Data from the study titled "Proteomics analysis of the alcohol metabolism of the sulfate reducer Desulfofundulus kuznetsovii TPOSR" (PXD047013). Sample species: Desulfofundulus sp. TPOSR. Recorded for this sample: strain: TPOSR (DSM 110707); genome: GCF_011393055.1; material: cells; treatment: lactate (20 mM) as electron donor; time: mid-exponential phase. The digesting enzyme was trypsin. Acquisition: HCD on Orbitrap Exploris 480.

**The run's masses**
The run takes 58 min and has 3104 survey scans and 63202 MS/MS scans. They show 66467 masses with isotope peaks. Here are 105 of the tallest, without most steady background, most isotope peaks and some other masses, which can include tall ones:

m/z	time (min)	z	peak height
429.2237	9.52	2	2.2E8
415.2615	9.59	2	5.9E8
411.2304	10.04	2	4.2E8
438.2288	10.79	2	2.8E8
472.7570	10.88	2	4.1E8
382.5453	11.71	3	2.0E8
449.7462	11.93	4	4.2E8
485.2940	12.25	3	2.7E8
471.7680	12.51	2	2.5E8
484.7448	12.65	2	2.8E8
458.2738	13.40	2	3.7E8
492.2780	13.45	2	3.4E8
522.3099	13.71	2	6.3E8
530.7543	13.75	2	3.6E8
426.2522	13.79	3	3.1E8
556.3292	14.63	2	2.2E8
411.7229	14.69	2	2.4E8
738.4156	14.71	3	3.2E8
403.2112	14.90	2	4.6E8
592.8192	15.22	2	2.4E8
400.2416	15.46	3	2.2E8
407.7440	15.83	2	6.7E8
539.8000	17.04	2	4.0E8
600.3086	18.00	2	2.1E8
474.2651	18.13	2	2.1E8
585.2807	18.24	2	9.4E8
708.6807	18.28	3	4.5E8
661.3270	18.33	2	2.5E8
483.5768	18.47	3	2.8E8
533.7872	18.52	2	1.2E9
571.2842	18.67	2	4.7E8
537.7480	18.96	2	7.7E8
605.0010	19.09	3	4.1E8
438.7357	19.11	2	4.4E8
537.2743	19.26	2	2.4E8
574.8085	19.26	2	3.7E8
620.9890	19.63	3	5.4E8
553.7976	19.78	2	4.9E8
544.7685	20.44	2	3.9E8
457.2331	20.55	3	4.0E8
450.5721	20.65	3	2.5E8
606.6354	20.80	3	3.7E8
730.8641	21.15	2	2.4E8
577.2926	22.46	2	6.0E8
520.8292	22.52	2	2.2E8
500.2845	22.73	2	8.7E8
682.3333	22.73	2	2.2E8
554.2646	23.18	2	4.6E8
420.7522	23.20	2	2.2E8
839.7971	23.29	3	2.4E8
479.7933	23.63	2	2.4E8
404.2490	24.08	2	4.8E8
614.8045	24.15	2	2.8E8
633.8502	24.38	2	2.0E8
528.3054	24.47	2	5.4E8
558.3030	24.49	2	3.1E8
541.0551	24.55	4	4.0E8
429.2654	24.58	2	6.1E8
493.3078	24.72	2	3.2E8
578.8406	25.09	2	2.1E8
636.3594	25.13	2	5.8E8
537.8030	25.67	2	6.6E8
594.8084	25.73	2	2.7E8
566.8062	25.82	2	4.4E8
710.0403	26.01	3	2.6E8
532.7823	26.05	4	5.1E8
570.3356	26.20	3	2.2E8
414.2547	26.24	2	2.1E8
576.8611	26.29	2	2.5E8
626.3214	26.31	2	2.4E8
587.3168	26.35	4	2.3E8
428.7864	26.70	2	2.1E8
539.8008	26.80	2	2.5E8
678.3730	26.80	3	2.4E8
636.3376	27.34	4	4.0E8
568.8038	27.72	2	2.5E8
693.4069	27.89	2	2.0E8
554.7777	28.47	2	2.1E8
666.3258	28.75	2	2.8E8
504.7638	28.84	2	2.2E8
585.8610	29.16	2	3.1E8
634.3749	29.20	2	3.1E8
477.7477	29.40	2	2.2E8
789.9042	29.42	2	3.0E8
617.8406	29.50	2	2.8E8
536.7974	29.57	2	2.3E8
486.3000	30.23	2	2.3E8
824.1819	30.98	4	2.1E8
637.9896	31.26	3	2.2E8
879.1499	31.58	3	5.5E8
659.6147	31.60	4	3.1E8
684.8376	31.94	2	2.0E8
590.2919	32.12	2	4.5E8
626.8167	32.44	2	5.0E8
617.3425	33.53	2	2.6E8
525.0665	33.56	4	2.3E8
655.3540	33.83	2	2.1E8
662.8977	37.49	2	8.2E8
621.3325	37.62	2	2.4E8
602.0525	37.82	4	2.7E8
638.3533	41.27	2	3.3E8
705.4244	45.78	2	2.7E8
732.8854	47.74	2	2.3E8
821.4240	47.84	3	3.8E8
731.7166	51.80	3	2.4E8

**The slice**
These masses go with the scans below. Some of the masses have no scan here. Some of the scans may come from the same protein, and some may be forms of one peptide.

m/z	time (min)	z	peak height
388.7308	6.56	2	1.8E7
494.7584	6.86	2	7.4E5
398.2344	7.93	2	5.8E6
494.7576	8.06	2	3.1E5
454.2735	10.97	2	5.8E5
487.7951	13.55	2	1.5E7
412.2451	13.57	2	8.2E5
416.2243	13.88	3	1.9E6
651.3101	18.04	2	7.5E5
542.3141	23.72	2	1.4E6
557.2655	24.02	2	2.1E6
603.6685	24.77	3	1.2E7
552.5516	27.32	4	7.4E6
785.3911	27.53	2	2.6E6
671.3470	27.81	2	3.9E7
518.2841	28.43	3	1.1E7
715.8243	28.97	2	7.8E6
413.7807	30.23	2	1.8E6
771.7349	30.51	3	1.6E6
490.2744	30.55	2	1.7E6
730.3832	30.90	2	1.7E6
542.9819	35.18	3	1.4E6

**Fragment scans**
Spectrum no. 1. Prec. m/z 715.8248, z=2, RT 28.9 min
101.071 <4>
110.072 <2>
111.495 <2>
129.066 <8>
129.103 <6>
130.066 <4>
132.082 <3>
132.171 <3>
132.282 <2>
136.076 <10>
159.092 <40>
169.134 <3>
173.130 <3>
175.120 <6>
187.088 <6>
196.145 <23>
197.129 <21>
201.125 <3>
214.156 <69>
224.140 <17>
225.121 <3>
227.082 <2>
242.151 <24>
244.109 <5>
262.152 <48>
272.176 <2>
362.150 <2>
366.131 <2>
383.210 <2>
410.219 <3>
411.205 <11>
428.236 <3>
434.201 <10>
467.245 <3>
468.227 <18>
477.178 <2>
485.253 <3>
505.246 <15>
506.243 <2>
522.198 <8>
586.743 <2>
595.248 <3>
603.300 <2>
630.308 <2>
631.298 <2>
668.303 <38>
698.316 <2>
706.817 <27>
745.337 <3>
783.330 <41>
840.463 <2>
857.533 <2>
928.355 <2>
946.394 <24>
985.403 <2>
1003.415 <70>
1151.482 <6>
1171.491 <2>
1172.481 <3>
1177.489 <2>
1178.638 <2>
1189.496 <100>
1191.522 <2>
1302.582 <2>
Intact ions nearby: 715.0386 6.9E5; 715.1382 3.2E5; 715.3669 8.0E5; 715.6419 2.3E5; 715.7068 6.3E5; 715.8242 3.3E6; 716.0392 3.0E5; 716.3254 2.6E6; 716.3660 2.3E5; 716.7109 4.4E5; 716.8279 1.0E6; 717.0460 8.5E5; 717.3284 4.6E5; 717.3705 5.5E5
Ion assignments: y1 175.120, y2 262.152, y4 434.201, y6 668.303, y7 783.330, y8 946.394, y9 1003.415, y10 1189.496, y10++ 595.248, y11 1302.582, b2 242.151, b3 428.236, b4 485.253, y9-H2O 985.403, y10-H2O 1171.491, y10-NH3++ 586.743, b2-H2O 224.140, b3-H2O 410.219, b3-NH3 411.205, b4-H2O 467.245, b4-NH3 468.227, b5-H2O 630.308, b6-H2O 745.337, b10-H2O 1151.482, a1 101.071, a2 214.156, precursor-H2O++ 706.817, internal AG 129.066, internal WG 244.109, internal WGYD 522.198, Y immonium 136.076, W immonium 159.092
Best match: QIWGYDYAGDSR - confident, 99%
Source protein: Stage 0 sporulation protein A homolog (SAMN02745219_00660, A0A1M6CG43, Desulfofundulus thermosubterraneus)

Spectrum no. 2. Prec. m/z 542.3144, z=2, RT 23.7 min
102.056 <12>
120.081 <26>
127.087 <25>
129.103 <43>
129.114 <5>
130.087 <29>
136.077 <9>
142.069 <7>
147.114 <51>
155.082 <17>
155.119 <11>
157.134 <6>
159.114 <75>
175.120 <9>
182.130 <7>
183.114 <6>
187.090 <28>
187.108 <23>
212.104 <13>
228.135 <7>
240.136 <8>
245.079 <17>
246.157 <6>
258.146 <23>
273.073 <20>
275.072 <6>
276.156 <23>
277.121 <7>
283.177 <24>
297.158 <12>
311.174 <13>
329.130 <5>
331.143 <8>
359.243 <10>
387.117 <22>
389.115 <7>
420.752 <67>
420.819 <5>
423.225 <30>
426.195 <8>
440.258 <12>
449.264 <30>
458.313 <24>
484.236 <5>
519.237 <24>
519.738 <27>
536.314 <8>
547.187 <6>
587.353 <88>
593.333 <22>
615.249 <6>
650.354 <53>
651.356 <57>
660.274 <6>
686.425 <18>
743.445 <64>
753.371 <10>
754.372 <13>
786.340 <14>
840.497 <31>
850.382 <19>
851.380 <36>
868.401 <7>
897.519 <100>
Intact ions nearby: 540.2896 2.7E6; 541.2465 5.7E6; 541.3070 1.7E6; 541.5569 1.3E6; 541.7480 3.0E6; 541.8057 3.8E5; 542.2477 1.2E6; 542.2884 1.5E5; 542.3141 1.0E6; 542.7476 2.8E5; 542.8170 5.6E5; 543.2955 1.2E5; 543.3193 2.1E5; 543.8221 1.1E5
Ion assignments: y1 175.120, y2 246.157, y3 359.243, y4 458.313, y5 587.353, y6 686.425, y7 743.445, y8 840.497, y8++ 420.752, y9 897.519, y9++ 449.264, b2 187.108, y9-H2O++ 440.258, a2 159.114, internal GPG 212.104, internal VGPG 311.174, E immonium 102.056, R immonium 129.114
Best match: SVGPGVEVLAR - confident, 99%
Source protein: Pyridoxal 5'-phosphate synthase subunit PdxT (pdxT, A0A1M6LFU8, Desulfofundulus thermosubterraneus)

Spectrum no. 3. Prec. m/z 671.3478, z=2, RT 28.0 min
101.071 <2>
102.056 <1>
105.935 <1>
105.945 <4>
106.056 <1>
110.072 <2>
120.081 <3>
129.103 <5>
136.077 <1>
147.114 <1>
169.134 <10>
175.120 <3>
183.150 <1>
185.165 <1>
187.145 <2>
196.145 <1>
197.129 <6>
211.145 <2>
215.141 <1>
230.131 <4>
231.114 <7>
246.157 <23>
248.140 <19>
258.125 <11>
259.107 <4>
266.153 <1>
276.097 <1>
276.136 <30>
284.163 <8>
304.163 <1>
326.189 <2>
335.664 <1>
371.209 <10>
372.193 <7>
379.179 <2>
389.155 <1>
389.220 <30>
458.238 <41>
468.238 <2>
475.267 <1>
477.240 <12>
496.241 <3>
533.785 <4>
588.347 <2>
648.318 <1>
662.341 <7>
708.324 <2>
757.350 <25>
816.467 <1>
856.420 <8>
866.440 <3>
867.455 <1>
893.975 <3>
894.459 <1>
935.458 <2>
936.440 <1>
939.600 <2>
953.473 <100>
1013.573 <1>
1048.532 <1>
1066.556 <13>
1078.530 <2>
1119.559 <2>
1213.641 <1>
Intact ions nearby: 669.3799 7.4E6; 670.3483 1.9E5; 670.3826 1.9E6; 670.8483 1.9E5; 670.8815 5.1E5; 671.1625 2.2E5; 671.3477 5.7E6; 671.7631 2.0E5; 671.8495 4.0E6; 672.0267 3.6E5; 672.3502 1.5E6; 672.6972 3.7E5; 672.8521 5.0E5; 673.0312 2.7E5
Ion assignments: -
Best match: no confident match

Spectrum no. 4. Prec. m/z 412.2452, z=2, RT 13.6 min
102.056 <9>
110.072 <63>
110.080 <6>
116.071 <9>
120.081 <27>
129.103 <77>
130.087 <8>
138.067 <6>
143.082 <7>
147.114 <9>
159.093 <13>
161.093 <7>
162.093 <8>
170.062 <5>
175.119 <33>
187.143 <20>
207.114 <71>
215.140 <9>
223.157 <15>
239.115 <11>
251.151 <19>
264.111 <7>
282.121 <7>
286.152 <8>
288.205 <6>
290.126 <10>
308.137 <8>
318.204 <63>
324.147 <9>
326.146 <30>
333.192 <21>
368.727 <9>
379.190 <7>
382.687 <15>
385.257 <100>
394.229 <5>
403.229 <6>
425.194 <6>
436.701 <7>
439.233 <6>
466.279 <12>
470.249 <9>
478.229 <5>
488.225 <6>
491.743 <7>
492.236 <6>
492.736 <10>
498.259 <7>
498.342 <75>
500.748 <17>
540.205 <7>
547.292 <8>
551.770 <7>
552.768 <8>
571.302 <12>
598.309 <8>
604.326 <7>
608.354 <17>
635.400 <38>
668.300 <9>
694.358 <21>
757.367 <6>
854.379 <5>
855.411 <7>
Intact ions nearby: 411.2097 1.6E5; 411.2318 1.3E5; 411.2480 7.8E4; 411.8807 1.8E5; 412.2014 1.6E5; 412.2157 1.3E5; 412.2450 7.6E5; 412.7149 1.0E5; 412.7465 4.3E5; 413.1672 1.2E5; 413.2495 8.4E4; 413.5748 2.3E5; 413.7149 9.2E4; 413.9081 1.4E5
Ion assignments: y1 175.119, y2 288.205, y3 385.257, y4 498.342, y5 635.400, y5++ 318.204, y6++ 368.727, b3 326.146, b4 439.233, b3-H2O 308.137, a2 161.093, internal HL-CO 223.157, internal TH 239.115, internal HL 251.151, H immonium 110.072
Best match: STHLPLR - confident, 99%
Source protein: Protein translocase subunit SecY (secY, A0A1M6G9N7, Desulfofundulus thermosubterraneus)

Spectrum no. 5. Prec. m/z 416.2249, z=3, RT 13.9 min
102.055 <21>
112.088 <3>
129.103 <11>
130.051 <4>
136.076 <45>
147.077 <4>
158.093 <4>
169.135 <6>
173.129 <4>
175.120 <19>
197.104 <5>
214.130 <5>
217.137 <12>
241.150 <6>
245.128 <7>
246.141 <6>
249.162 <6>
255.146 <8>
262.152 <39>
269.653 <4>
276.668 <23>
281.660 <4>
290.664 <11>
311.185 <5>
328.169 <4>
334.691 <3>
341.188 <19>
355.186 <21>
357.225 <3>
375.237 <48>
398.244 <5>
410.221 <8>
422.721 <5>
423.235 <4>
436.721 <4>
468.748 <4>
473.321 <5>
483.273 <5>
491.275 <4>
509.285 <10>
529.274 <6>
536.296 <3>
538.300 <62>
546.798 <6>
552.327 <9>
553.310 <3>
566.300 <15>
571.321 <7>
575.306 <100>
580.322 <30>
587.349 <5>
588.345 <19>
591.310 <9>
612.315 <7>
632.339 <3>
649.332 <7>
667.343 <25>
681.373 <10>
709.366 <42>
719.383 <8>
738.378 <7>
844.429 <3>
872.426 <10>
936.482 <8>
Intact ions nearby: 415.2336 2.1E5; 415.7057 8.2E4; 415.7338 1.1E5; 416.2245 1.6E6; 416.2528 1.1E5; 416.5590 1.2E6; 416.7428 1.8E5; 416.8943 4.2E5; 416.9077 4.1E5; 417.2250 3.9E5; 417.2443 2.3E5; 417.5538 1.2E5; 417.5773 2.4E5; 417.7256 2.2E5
Ion assignments: y1 175.120, y2 262.152, y3 375.237, y4 538.300, y4++ 269.653, y5 667.343, y6 738.378, y8 936.482, y8++ 468.748, y9++ 546.798, y10++ 575.306, b3 311.185, b5 509.285, b5++ 255.146, b6 580.322, b6++ 290.664, b7 709.366, b7++ 355.186, b8 872.426, b8++ 436.721, y1-NH3 158.093, y2-NH3 245.128, y3-H2O 357.225, y5-H2O 649.332, y10-H2O++ 566.300, b5-H2O 491.275, b5-H2O++ 246.141, b6-H2O++ 281.660, a6 552.327, a7 681.373, a8 844.429, precursor-H2O+++ 410.221, internal GR 214.130, E immonium 102.055, R-NH3 immonium 112.088, Y immonium 136.076
Best match: PGRPTAEYISR - confident, 99%
Source protein: Protein translocase subunit SecY (secY, A0A1M6G9N7, Desulfofundulus thermosubterraneus)

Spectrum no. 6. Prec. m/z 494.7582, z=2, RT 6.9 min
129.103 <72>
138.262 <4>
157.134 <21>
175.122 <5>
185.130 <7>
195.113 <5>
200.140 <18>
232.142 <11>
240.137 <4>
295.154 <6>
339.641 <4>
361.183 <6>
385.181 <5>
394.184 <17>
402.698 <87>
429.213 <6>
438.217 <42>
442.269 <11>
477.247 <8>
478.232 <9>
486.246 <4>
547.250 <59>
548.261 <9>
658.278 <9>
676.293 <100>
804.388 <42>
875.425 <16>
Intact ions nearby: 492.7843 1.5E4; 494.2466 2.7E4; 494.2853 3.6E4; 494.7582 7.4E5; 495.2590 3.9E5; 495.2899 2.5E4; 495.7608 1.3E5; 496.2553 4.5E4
Ion assignments: y1 175.122, y2 232.142, y3 361.183, y5 547.250, y6 676.293, y7 804.388, y7++ 402.698, y8 875.425, y8++ 438.217, b2 185.130, b4 442.269, y6-H2O 658.278, y7-NH3++ 394.184, y8-H2O++ 429.213, a2 157.134, precursor-NH3++ 486.246, internal AK 200.140
Best match: LAKEGEEGR - confident, 99%
Source protein: Protein translocase subunit SecY (secY, A0A1M6G9N7, Desulfofundulus thermosubterraneus)

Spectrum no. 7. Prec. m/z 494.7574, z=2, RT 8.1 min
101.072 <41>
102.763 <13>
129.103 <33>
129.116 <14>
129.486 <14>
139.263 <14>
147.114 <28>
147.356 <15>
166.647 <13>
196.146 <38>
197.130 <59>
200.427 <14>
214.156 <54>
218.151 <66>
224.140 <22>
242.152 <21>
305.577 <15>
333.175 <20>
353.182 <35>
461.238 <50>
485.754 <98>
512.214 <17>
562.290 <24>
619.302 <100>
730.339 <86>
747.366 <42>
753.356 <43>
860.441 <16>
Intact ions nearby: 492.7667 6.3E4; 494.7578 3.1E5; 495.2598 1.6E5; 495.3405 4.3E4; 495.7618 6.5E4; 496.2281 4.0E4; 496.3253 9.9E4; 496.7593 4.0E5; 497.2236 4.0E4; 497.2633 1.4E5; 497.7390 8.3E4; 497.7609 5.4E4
Ion assignments: y1 147.114, y2 218.151, y3 333.175, y5 461.238, y6 562.290, y7 619.302, y8 747.366, y9 860.441, b2 242.152, y1-H2O 129.103, y8-NH3 730.339, b2-H2O 224.140, b3-NH3 353.182, b8-H2O 753.356, a1 101.072, a2 214.156, precursor-H2O++ 485.754
Best match: QLQGTGADAK - confident, 99%
Source protein: RNA 2',3'-cyclic phosphodiesterase (SAMN02745219_00015, A0A1M6A5I0, Desulfofundulus thermosubterraneus)

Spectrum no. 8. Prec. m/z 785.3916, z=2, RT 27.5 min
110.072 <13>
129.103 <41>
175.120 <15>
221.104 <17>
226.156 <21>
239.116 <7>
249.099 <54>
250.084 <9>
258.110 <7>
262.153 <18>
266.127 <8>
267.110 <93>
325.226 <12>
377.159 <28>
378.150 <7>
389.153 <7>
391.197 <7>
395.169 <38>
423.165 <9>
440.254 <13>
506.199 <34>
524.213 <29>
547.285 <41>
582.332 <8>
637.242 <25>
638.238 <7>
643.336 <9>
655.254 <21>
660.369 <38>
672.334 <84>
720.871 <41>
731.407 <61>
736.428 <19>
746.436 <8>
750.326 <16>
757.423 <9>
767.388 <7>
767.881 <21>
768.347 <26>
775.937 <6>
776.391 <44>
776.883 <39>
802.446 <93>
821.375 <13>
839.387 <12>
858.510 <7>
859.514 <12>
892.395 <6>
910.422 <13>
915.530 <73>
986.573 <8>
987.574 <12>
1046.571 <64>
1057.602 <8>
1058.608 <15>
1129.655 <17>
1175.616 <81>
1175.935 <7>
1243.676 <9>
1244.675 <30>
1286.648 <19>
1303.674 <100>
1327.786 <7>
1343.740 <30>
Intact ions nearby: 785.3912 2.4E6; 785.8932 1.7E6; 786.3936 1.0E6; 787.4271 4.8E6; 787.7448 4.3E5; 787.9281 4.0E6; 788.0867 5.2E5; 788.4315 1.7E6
Ion assignments: y1 175.120, y2 262.153, y3 391.197, y5 547.285, y6 660.369, y7 731.407, y8 802.446, y9 915.530, y10 1046.571, y11 1175.616, y12 1303.674, y13++ 720.871, b2 267.110, b3 395.169, b4 524.213, b5 655.254, y12-NH3 1286.648, b2-H2O 249.099, b3-H2O 377.159, b4-H2O 506.199, b5-H2O 637.242, b6-H2O 750.326, b8-H2O 892.395, a2 239.116, precursor-H2O++ 776.391, precursor-NH3++ 776.883, internal QE 258.110, internal HQ 266.127, internal QEM 389.153, H immonium 110.072
Best match: EHQEMLAALGVESR - confident, 99%
Source protein: Pyridoxal 5'-phosphate synthase subunit PdxT (pdxT, A0A1M6LFU8, Desulfofundulus thermosubterraneus)

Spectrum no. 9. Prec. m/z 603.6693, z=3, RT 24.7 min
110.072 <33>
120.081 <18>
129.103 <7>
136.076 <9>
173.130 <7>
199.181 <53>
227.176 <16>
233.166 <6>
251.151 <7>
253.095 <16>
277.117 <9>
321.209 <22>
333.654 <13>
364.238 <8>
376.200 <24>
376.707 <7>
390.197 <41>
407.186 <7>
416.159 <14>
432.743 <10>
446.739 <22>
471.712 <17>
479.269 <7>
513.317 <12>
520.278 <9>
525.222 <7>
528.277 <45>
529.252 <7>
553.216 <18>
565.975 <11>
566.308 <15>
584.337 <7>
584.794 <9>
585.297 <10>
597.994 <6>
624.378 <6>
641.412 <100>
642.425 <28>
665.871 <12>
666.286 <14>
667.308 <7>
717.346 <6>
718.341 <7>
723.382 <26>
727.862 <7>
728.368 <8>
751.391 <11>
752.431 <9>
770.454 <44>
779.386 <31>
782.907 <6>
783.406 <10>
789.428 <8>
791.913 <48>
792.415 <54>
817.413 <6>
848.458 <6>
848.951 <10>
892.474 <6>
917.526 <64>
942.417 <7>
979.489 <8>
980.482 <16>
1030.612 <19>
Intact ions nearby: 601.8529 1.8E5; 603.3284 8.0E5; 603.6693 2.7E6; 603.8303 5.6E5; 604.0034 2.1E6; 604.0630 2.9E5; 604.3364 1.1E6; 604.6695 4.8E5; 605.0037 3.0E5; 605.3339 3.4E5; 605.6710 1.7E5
Ion assignments: y5 641.412, y5++ 321.209, y6 770.454, y7 917.526, y8 1030.612, y10++ 665.871, y11++ 723.382, y12++ 791.913, y12+++ 528.277, y13++ 848.458, y13+++ 565.975, b2 227.176, b3 364.238, b4 479.269, b6 779.386, b6++ 390.197, b7 892.474, b7++ 446.739, b8++ 520.278, b9++ 584.794, y1-H2O 129.103, y5-NH3 624.378, y12-H2O++ 782.907, y12-NH3++ 783.406, a2 199.181, a6 751.391, precursor-NH3+++ 597.994, internal LH 251.151, internal HD 253.095, internal DFH(ox) 416.159, internal HDFH(ox) 553.216, H immonium 110.072, F immonium 120.081, y13+++ M+1 566.308, b9++ M+1 585.297, y12++ M+1 792.415
Best match: LLHDFH(ox)LFEPIRQK - tentative, 55%
Source protein: Pyridoxal 5'-phosphate synthase subunit PdxT (pdxT, A0A1M6LFU8, Desulfofundulus thermosubterraneus), if the peptide is right

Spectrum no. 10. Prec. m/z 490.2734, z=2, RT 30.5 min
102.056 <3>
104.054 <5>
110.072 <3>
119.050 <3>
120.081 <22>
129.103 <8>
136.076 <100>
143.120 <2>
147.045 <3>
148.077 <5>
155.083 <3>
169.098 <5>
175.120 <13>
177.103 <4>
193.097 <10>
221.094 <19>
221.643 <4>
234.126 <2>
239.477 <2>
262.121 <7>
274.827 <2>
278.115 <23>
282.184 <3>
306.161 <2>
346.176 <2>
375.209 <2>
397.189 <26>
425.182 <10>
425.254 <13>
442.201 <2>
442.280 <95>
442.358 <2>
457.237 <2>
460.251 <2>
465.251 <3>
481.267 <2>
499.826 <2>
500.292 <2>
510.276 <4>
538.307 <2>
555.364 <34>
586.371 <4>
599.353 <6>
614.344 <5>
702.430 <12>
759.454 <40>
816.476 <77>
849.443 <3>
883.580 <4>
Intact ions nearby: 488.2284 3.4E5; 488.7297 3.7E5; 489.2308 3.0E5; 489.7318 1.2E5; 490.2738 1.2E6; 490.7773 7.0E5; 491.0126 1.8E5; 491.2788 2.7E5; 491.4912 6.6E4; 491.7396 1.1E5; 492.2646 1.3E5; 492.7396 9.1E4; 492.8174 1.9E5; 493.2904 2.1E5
Ion assignments: y1 175.120, y4 442.280, y4++ 221.643, y5 555.364, y6 702.430, y7 759.454, y8 816.476, b2 221.094, b3 278.115, b4 425.182, y4-NH3 425.254, a2 193.097, a4 397.189, precursor-H2O++ 481.267, internal PG 155.083, internal GGF 262.121, F immonium 120.081, Y immonium 136.076
Best match: YGGFIPGIR - confident, 99%
Source protein: Protein translocase subunit SecY (secY, A0A1M6G9N7, Desulfofundulus thermosubterraneus)

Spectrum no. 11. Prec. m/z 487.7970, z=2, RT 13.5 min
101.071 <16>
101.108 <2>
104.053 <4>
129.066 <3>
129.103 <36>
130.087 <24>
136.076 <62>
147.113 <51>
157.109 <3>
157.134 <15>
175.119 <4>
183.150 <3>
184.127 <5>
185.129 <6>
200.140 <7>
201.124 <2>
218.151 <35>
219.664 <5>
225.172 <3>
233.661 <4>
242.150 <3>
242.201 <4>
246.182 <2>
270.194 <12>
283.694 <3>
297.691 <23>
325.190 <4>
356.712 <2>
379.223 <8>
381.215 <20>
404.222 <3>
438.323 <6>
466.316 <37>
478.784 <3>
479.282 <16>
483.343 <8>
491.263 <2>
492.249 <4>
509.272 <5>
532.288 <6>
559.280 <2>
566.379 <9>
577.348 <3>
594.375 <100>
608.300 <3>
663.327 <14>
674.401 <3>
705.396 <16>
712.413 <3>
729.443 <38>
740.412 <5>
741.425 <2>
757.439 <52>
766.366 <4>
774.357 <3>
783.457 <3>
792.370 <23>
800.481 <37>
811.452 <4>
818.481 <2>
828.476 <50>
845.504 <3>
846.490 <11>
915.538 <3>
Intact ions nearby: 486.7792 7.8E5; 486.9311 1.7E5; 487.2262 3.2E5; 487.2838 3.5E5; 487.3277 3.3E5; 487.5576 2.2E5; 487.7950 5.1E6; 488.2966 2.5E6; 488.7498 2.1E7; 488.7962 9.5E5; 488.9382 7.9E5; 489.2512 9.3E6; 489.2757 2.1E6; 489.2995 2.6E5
Ion assignments: y1 147.113, y2 218.151, y3 381.215, y4 509.272, y6 705.396, y7 818.481, b2 270.194, b4 466.316, b4++ 233.661, b5 594.375, b5++ 297.691, b6 757.439, b6++ 379.223, b7 828.476, y1-H2O 129.103, y1-NH3 130.087, y2-H2O 200.140, y2-NH3 201.124, y4-H2O 491.263, y4-NH3 492.249, b5-NH3 577.348, b6-NH3 740.412, b7-NH3 811.452, a2 242.201, a4 438.323, a5 566.379, a6 729.443, a7 800.481, precursor-H2O++ 478.784, precursor-NH3++ 479.282, internal PVQ 325.190, Q immonium 101.071, K immonium 101.108, Y immonium 136.076
Best match: RIPVQYAK - confident, 99%
Source protein: Protein translocase subunit SecY (secY, A0A1M6G9N7, Desulfofundulus thermosubterraneus)

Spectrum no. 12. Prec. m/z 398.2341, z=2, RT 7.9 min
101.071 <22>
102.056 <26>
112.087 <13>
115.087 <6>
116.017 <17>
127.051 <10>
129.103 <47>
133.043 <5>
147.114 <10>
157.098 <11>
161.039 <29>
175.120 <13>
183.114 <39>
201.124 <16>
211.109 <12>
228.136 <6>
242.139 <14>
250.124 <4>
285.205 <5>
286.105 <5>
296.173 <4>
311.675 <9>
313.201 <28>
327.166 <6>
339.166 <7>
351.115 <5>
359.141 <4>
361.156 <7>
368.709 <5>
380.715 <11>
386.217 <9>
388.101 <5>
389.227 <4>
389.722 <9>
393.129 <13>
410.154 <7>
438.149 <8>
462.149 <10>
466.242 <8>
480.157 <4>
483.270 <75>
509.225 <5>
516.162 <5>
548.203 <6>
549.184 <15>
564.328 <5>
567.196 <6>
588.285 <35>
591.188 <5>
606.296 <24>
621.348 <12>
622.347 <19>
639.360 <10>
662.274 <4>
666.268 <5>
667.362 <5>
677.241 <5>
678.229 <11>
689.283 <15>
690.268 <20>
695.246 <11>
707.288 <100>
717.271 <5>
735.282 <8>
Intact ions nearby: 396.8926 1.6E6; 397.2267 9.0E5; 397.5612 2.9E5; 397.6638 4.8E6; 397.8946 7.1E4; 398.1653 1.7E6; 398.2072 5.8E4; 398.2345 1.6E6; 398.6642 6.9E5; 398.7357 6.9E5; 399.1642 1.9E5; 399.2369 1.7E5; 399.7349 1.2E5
Ion assignments: y1 175.120, y4 386.217, y5 483.270, y5++ 242.139, b2 157.098, b3 313.201, b6 564.328, b7 621.348, y5-NH3 466.242, y6-NH3 622.347, y6-NH3++ 311.675, b3-NH3 296.173, a2 129.103, a3 285.205, precursor-H2O++ 389.227, precursor-NH3++ 389.722, R-NH3 immonium 112.087
Best match: GVRPPGGR - fairly confident, 95%
Source protein: Stage 0 sporulation protein A homolog (SAMN02745219_00660, A0A1M6CG43, Desulfofundulus thermosubterraneus)

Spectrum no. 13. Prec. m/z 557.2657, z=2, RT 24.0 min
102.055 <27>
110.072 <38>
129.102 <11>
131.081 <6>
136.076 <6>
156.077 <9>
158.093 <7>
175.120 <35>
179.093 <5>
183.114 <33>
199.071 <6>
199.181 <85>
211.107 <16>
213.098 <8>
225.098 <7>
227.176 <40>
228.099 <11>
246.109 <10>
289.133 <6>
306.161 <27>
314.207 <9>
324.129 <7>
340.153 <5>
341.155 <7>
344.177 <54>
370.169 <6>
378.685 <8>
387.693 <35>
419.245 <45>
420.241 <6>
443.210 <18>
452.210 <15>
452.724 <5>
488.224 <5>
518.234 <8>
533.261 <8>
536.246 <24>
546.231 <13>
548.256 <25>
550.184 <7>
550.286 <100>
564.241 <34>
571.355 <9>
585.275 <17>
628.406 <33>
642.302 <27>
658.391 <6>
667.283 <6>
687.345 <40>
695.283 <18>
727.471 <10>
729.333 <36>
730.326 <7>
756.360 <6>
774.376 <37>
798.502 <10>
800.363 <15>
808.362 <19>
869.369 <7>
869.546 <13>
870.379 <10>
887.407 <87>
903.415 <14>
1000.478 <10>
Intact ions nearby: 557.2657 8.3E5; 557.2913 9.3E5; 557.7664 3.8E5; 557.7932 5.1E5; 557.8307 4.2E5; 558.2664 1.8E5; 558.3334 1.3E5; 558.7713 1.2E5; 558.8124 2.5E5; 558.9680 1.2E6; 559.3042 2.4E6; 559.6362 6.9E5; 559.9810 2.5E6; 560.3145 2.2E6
Ion assignments: y1 175.120, y2 306.161, y3 419.245, y4 550.286, y5 687.345, y5++ 344.177, y6 774.376, y6++ 387.693, y7 903.415, y7++ 452.210, b2 211.107, b3 340.153, b5 564.241, b6 695.283, b7 808.362, y1-NH3 158.093, y2-NH3 289.133, y4-NH3 533.261, y6-H2O 756.360, y6-H2O++ 378.685, y7-H2O++ 443.210, b5-H2O 546.231, a2 183.114, a5 536.246, precursor-H2O++ 548.256, internal SH 225.098, E immonium 102.055, H immonium 110.072
Best match: (pyro)-QVESHMLMR - confident, 99%
Source protein: Protein translocase subunit SecY (secY, A0A1M6G9N7, Desulfofundulus thermosubterraneus)

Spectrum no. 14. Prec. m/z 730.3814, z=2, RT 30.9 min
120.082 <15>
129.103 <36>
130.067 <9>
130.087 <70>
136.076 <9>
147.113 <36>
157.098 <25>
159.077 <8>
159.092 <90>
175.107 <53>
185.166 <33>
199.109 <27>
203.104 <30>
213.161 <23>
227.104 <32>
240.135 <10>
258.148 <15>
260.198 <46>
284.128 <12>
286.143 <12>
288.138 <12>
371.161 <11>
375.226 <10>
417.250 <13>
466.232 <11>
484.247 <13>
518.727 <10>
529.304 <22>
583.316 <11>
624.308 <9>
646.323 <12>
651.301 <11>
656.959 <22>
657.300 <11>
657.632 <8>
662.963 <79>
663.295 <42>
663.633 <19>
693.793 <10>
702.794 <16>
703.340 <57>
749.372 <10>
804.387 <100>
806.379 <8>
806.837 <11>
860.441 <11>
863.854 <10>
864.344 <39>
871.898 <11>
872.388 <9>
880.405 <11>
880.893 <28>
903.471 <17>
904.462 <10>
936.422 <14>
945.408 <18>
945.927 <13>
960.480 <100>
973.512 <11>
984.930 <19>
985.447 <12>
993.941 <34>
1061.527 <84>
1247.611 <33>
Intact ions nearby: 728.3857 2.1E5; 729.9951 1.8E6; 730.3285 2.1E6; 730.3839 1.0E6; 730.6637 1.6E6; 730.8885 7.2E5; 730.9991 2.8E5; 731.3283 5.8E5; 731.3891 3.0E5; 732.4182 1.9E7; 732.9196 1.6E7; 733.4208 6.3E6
Ion assignments: y3 417.250, y6 646.323, y7 703.340, y8 804.387, y10 960.480, y11 1061.527, y12 1247.611, y12++ 624.308, b2 213.161, a2 185.166, internal TGV-H2O 240.135, internal TGV 258.148, W immonium 159.092
Best match: VLWTGVTGGGDELR - confident, 99%
Source protein: RNA 2',3'-cyclic phosphodiesterase (SAMN02745219_00015, A0A1M6A5I0, Desulfofundulus thermosubterraneus)
Probable co-eluting peptide: LGDMALEAMPGVEK (2+), giving y1 147.113, b3 286.143, y3 375.226, y5 529.304, y9 973.512

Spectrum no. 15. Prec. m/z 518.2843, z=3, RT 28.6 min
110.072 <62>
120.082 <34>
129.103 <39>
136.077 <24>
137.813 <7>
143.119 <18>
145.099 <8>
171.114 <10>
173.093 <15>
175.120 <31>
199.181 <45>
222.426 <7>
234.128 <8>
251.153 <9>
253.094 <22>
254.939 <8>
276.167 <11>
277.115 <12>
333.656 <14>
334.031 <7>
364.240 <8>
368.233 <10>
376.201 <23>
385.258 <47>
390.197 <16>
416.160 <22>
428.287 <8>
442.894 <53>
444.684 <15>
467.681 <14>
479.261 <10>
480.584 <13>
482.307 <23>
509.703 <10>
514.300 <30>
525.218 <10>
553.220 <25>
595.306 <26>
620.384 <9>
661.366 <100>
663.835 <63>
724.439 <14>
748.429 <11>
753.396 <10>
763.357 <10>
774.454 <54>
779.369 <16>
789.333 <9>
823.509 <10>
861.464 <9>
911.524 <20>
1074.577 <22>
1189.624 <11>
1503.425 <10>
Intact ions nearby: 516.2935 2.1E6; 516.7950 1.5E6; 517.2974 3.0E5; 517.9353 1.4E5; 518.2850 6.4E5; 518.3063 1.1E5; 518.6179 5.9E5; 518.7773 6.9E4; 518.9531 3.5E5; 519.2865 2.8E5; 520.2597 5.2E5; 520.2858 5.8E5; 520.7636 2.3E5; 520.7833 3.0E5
Ion assignments: y1 175.120, y3 385.258, y4 514.300, y5 661.366, y6 774.454, y8 1074.577, y9++ 595.306, y10++ 663.835, y10+++ 442.894, y11+++ 480.584, b3 364.240, b4 479.261, b6++ 390.197, y3-NH3 368.233, a2 199.181, internal LH 251.153, internal HD 253.094, internal DFH(ox) 416.160, internal HDFH(ox) 553.220, H immonium 110.072, F immonium 120.082
Best match: LLHDFH(ox)LFEPIR - leaning, 65%
Source protein: Pyridoxal 5'-phosphate synthase subunit PdxT (pdxT, A0A1M6LFU8, Desulfofundulus thermosubterraneus), if the peptide is right

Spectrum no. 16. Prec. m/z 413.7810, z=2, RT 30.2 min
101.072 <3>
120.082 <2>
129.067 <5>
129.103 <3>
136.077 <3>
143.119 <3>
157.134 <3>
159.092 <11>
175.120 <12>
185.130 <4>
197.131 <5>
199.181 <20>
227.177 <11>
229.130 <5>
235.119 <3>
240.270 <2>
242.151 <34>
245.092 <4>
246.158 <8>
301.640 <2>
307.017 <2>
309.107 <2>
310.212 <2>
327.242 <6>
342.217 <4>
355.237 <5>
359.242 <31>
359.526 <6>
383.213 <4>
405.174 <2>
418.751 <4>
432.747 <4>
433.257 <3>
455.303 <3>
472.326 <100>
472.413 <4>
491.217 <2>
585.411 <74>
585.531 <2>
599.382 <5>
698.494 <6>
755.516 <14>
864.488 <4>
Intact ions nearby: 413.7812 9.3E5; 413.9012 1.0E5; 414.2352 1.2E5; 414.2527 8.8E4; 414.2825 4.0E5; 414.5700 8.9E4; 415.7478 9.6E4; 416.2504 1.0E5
Ion assignments: y1 175.120, y2 246.158, y3 359.242, y4 472.326, y5 585.411, y6 698.494, y7 755.516, b2 129.067, b3 242.151, b4 355.237, y2-NH3 229.130, y3-NH3 342.217, y4-NH3 455.303, a2 101.072, a4 327.242, internal LA-CO 157.134, internal LA 185.130, internal LI-CO 199.181, internal LI 227.177
Best match: AGLILLAR - confident, 99%
Source protein: Pyridoxal 5'-phosphate synthase subunit PdxT (pdxT, A0A1M6LFU8, Desulfofundulus thermosubterraneus)

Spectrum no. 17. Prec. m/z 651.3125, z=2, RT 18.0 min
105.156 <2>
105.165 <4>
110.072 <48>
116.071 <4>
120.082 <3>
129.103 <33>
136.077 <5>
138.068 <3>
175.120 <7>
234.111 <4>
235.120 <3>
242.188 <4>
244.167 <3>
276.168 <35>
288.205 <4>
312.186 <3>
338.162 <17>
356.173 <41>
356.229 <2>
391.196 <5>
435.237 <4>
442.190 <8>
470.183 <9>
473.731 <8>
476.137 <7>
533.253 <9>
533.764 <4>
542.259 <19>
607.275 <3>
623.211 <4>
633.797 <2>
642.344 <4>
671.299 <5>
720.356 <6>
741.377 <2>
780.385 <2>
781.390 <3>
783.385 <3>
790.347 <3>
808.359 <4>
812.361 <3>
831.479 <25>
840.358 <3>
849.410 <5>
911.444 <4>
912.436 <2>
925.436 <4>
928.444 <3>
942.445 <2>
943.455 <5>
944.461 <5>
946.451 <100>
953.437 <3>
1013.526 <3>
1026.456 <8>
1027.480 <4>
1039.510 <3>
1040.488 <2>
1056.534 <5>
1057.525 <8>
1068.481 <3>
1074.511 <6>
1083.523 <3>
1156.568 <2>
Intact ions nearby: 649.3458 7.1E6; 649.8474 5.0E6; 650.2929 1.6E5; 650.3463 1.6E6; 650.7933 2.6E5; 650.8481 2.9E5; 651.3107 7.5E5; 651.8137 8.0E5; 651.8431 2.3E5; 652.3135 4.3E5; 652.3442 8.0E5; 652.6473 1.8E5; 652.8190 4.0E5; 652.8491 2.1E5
Ion assignments: y1 175.120, y2 276.168, y3 391.196, y5 607.275, y6 720.356, y8 946.451, y8++ 473.731, y9 1083.523, y9++ 542.259, b3 356.173, b9 1026.456, y8-H2O 928.444, y9-H2O++ 533.253, b3-H2O 338.162, internal HP 235.120, H immonium 110.072, F immonium 120.082
Best match: AFHPELTDDTR - confident, 99%
Source protein: Pyridoxal 5'-phosphate synthase subunit PdxT (pdxT, A0A1M6LFU8, Desulfofundulus thermosubterraneus)

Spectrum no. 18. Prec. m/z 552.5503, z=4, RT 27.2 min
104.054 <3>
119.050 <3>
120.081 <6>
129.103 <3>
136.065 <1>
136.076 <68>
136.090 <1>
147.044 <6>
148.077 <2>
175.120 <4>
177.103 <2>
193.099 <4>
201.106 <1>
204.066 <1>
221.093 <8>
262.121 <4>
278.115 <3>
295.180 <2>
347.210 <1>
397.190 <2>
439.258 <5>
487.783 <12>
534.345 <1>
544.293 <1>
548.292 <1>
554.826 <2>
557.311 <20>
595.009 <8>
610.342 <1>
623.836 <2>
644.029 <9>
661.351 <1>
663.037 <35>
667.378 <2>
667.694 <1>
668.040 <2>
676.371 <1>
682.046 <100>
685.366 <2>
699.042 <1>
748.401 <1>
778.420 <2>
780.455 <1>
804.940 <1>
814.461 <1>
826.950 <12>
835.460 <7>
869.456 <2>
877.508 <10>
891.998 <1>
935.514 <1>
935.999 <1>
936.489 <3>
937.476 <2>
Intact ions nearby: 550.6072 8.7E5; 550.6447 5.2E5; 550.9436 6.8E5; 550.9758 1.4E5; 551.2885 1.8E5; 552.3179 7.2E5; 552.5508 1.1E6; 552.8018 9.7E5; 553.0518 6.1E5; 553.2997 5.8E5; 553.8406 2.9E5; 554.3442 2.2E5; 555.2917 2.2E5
Compared with scan 10, the neutral mass is about 1227.64 Da heavier. Recurring here: scan 10's b2, b3 and y1.
Ion assignments: y1 175.120, y8 936.489, y11++ 623.836, y15+++ 557.311, y16++ 891.998, y16+++ 595.009, y17+++ 644.029, y18+++ 663.037, y19+++ 682.046, b2 221.093, b3 278.115, y14-NH3++ 778.420, y15-NH3++ 826.950, b13-NH3++ 676.371, a2 193.099, precursor-NH3++++ 548.292, internal GGF 262.121, F immonium 120.081, Y immonium 136.076
Best match: YGGFIPGIRPGRPTAEYISR - fairly confident, 90%
Source protein: Protein translocase subunit SecY (secY, A0A1M6G9N7, Desulfofundulus thermosubterraneus)

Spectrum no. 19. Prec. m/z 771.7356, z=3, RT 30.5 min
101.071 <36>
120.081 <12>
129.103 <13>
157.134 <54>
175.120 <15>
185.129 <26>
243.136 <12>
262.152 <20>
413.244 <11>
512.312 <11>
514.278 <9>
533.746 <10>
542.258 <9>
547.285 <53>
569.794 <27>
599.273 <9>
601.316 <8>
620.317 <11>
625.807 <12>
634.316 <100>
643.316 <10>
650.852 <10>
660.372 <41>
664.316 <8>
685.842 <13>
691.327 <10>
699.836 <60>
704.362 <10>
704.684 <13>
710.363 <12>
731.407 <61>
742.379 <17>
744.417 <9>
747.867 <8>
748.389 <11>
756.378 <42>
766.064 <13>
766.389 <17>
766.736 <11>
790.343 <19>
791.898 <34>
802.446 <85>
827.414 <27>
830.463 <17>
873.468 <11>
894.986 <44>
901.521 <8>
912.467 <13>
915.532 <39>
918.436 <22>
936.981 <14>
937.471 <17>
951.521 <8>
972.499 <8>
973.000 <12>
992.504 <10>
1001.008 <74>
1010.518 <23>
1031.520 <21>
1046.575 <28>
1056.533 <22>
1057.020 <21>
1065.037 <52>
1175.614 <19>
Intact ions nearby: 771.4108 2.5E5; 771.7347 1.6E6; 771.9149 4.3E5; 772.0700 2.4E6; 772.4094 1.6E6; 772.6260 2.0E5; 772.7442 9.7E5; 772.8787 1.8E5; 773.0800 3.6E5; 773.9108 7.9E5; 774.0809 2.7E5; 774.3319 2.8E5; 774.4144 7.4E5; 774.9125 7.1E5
Compared with scan 8, the neutral mass is about 743.42 Da heavier. The peaks in common include scan 8's y2, y5, y6, y7, y8, y9, y10 and y11. Moved by the same mass: scan 8's b2 to 1010.518 (b9 here).
Ion assignments: y1 175.120, y2 262.152, y5 547.285, y6 660.372, y7 731.407, y8 802.446, y9 915.532, y10 1046.575, y11 1175.614, y16++ 936.981, y17++ 972.499, y18++ 1001.008, y19++ 1065.037, y19+++ 710.363, b2 185.129, b7 744.417, b8 873.468, b9 1010.518, b10++ 569.794, b11++ 634.316, b12++ 699.836, b13++ 756.378, b14++ 791.898, b15++ 827.414, b17++ 912.467, y19-NH3++ 1056.533, b9-H2O 992.504, b11-NH3++ 625.807, b12-NH3++ 691.327, b13-NH3++ 747.867, a2 157.134, precursor-NH3+++ 766.064, Q immonium 101.071, F immonium 120.081, y17++ M+1 973.000
Best match: ALQGAFREHQEMLAALGVESR - confident, 99%
Source protein: Pyridoxal 5'-phosphate synthase subunit PdxT (pdxT, A0A1M6LFU8, Desulfofundulus thermosubterraneus)

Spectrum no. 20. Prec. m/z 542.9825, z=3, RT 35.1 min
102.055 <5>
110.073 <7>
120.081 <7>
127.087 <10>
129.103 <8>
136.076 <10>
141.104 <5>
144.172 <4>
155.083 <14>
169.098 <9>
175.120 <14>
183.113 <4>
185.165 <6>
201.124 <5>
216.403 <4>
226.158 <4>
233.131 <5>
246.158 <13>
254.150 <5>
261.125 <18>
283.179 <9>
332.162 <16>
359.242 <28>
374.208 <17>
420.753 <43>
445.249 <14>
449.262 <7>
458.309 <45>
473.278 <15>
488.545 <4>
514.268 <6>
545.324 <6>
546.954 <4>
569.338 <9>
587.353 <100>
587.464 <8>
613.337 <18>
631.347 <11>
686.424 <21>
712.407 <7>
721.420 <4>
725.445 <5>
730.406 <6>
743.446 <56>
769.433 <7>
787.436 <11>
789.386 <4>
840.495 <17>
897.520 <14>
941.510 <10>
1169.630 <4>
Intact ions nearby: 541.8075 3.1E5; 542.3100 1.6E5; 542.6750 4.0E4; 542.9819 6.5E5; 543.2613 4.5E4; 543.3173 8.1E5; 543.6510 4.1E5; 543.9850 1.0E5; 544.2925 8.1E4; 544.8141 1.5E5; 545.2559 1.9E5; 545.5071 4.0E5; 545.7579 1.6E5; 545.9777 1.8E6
Compared with scan 2, the neutral mass is about 543.31 Da heavier. Shared peaks include that scan's y4, y5, y6, y7, y8, y8++, y9 and y9++. Shifted by that mass: scan 2's b2 to 730.406 (b7 here).
Ion assignments: y1 175.120, y2 246.158, y3 359.242, y4 458.309, y5 587.353, y6 686.424, y7 743.446, y8 840.495, y8++ 420.753, y9 897.520, y9++ 449.262, b2 169.098, b3 332.162, b4 445.249, b6 631.347, b7 730.406, b8 787.436, b10 941.510, b12 1169.630, y5-H2O 569.338, y7-H2O 725.445, y14-NH3++ 721.420, b6-H2O 613.337, b7-H2O 712.407, b8-H2O 769.433, a2 141.104, internal GP-CO 127.087, internal GP 155.083, internal PY-CO 233.131, internal VGP 254.150, internal PY 261.125, internal PYI 374.208, internal PYIV 473.278, E immonium 102.055, Y immonium 136.076
Best match: APYIVSVGPGVEVLAR - confident, 99%
Source protein: Pyridoxal 5'-phosphate synthase subunit PdxT (pdxT, A0A1M6LFU8, Desulfofundulus thermosubterraneus)

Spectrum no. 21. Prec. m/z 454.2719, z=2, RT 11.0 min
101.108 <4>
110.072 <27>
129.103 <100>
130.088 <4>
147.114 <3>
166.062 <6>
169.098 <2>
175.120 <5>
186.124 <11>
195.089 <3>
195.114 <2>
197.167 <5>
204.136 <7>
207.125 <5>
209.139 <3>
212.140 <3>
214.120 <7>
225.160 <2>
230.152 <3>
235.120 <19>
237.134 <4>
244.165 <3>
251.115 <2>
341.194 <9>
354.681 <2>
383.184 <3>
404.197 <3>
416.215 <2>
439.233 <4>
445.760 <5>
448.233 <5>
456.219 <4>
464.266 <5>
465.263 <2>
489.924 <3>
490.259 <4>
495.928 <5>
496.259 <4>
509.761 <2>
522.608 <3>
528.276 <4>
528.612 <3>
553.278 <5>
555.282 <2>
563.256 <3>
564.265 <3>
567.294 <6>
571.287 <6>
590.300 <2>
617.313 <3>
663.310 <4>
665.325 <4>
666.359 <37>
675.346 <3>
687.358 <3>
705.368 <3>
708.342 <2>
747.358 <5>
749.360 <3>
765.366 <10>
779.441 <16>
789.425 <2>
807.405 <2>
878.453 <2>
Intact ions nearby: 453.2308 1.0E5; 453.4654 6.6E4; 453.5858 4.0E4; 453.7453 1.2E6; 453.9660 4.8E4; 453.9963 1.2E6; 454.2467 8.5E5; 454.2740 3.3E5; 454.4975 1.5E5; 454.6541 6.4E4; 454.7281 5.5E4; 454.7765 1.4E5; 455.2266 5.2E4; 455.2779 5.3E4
Ion assignments: y1 175.120, y3 439.233, y4 567.294, y5 666.359, y6 779.441, b2-NH3 225.160, a1 101.108, precursor-NH3++ 445.760
Best match: KIVQYTR - fairly confident, 90%
Source protein: Protein translocase subunit SecY (secY, A0A1M6G9N7, Desulfofundulus thermosubterraneus)

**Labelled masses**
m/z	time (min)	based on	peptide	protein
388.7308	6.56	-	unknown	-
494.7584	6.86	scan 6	LAKEGEEGR	secY
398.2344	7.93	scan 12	GVRPPGGR	Stage 0 sporulation protein A homolog (A0A1M6CG43)
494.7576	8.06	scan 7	QLQGTGADAK	RNA 2',3'-cyclic phosphodiesterase (A0A1M6A5I0)
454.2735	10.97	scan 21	KIVQYTR	secY
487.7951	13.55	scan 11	RIPVQYAK	secY
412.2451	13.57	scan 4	STHLPLR	secY
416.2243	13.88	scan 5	PGRPTAEYISR	secY
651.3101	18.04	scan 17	AFHPELTDDTR	pdxT
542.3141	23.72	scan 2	SVGPGVEVLAR	pdxT
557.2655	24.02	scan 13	(pyro)-QVESHMLMR	secY
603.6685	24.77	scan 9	LLHDFH(ox)LFEPIRQK (uncertain)	pdxT, if the peptide is right
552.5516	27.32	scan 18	YGGFIPGIRPGRPTAEYISR	secY
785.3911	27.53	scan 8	EHQEMLAALGVESR	pdxT
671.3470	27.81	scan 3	unknown	-
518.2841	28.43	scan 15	LLHDFH(ox)LFEPIR (uncertain)	pdxT, if the peptide is right
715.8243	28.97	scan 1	QIWGYDYAGDSR	Stage 0 sporulation protein A homolog (A0A1M6CG43)
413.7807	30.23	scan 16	AGLILLAR	pdxT
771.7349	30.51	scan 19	ALQGAFREHQEMLAALGVESR	pdxT
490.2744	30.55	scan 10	YGGFIPGIR	secY
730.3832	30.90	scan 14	VLWTGVTGGGDELR	RNA 2',3'-cyclic phosphodiesterase (A0A1M6A5I0)
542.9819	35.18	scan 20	APYIVSVGPGVEVLAR	pdxT

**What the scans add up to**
- Scans 1 and 12: 2 peptides of Stage 0 sporulation protein A homolog (SAMN02745219_00660, A0A1M6CG43, Desulfofundulus thermosubterraneus). These scans cover residues 130-137 and 188-199 of its 236 residues.
- Scans 2, 8, 16, 17, 19 and 20: 6 peptides of Pyridoxal 5'-phosphate synthase subunit PdxT (pdxT, A0A1M6LFU8, Desulfofundulus thermosubterraneus). These scans cover residues 7-27, 79-86, 136-151 and 168-178 of its 187 residues. Scans 9 and 15 may belong here too.
- Scans 4, 5, 6, 10, 11, 13, 18 and 21: 8 peptides of Protein translocase subunit SecY (secY, A0A1M6G9N7, Desulfofundulus thermosubterraneus). These scans cover residues 98-106, 108-114, 232-239, 251-257, 335-354 and 406-414 of its 421 residues.
- Scans 7 and 14: 2 peptides of RNA 2',3'-cyclic phosphodiesterase (SAMN02745219_00015, A0A1M6A5I0, Desulfofundulus thermosubterraneus). These scans cover residues 27-36 and 93-106 of its 193 residues.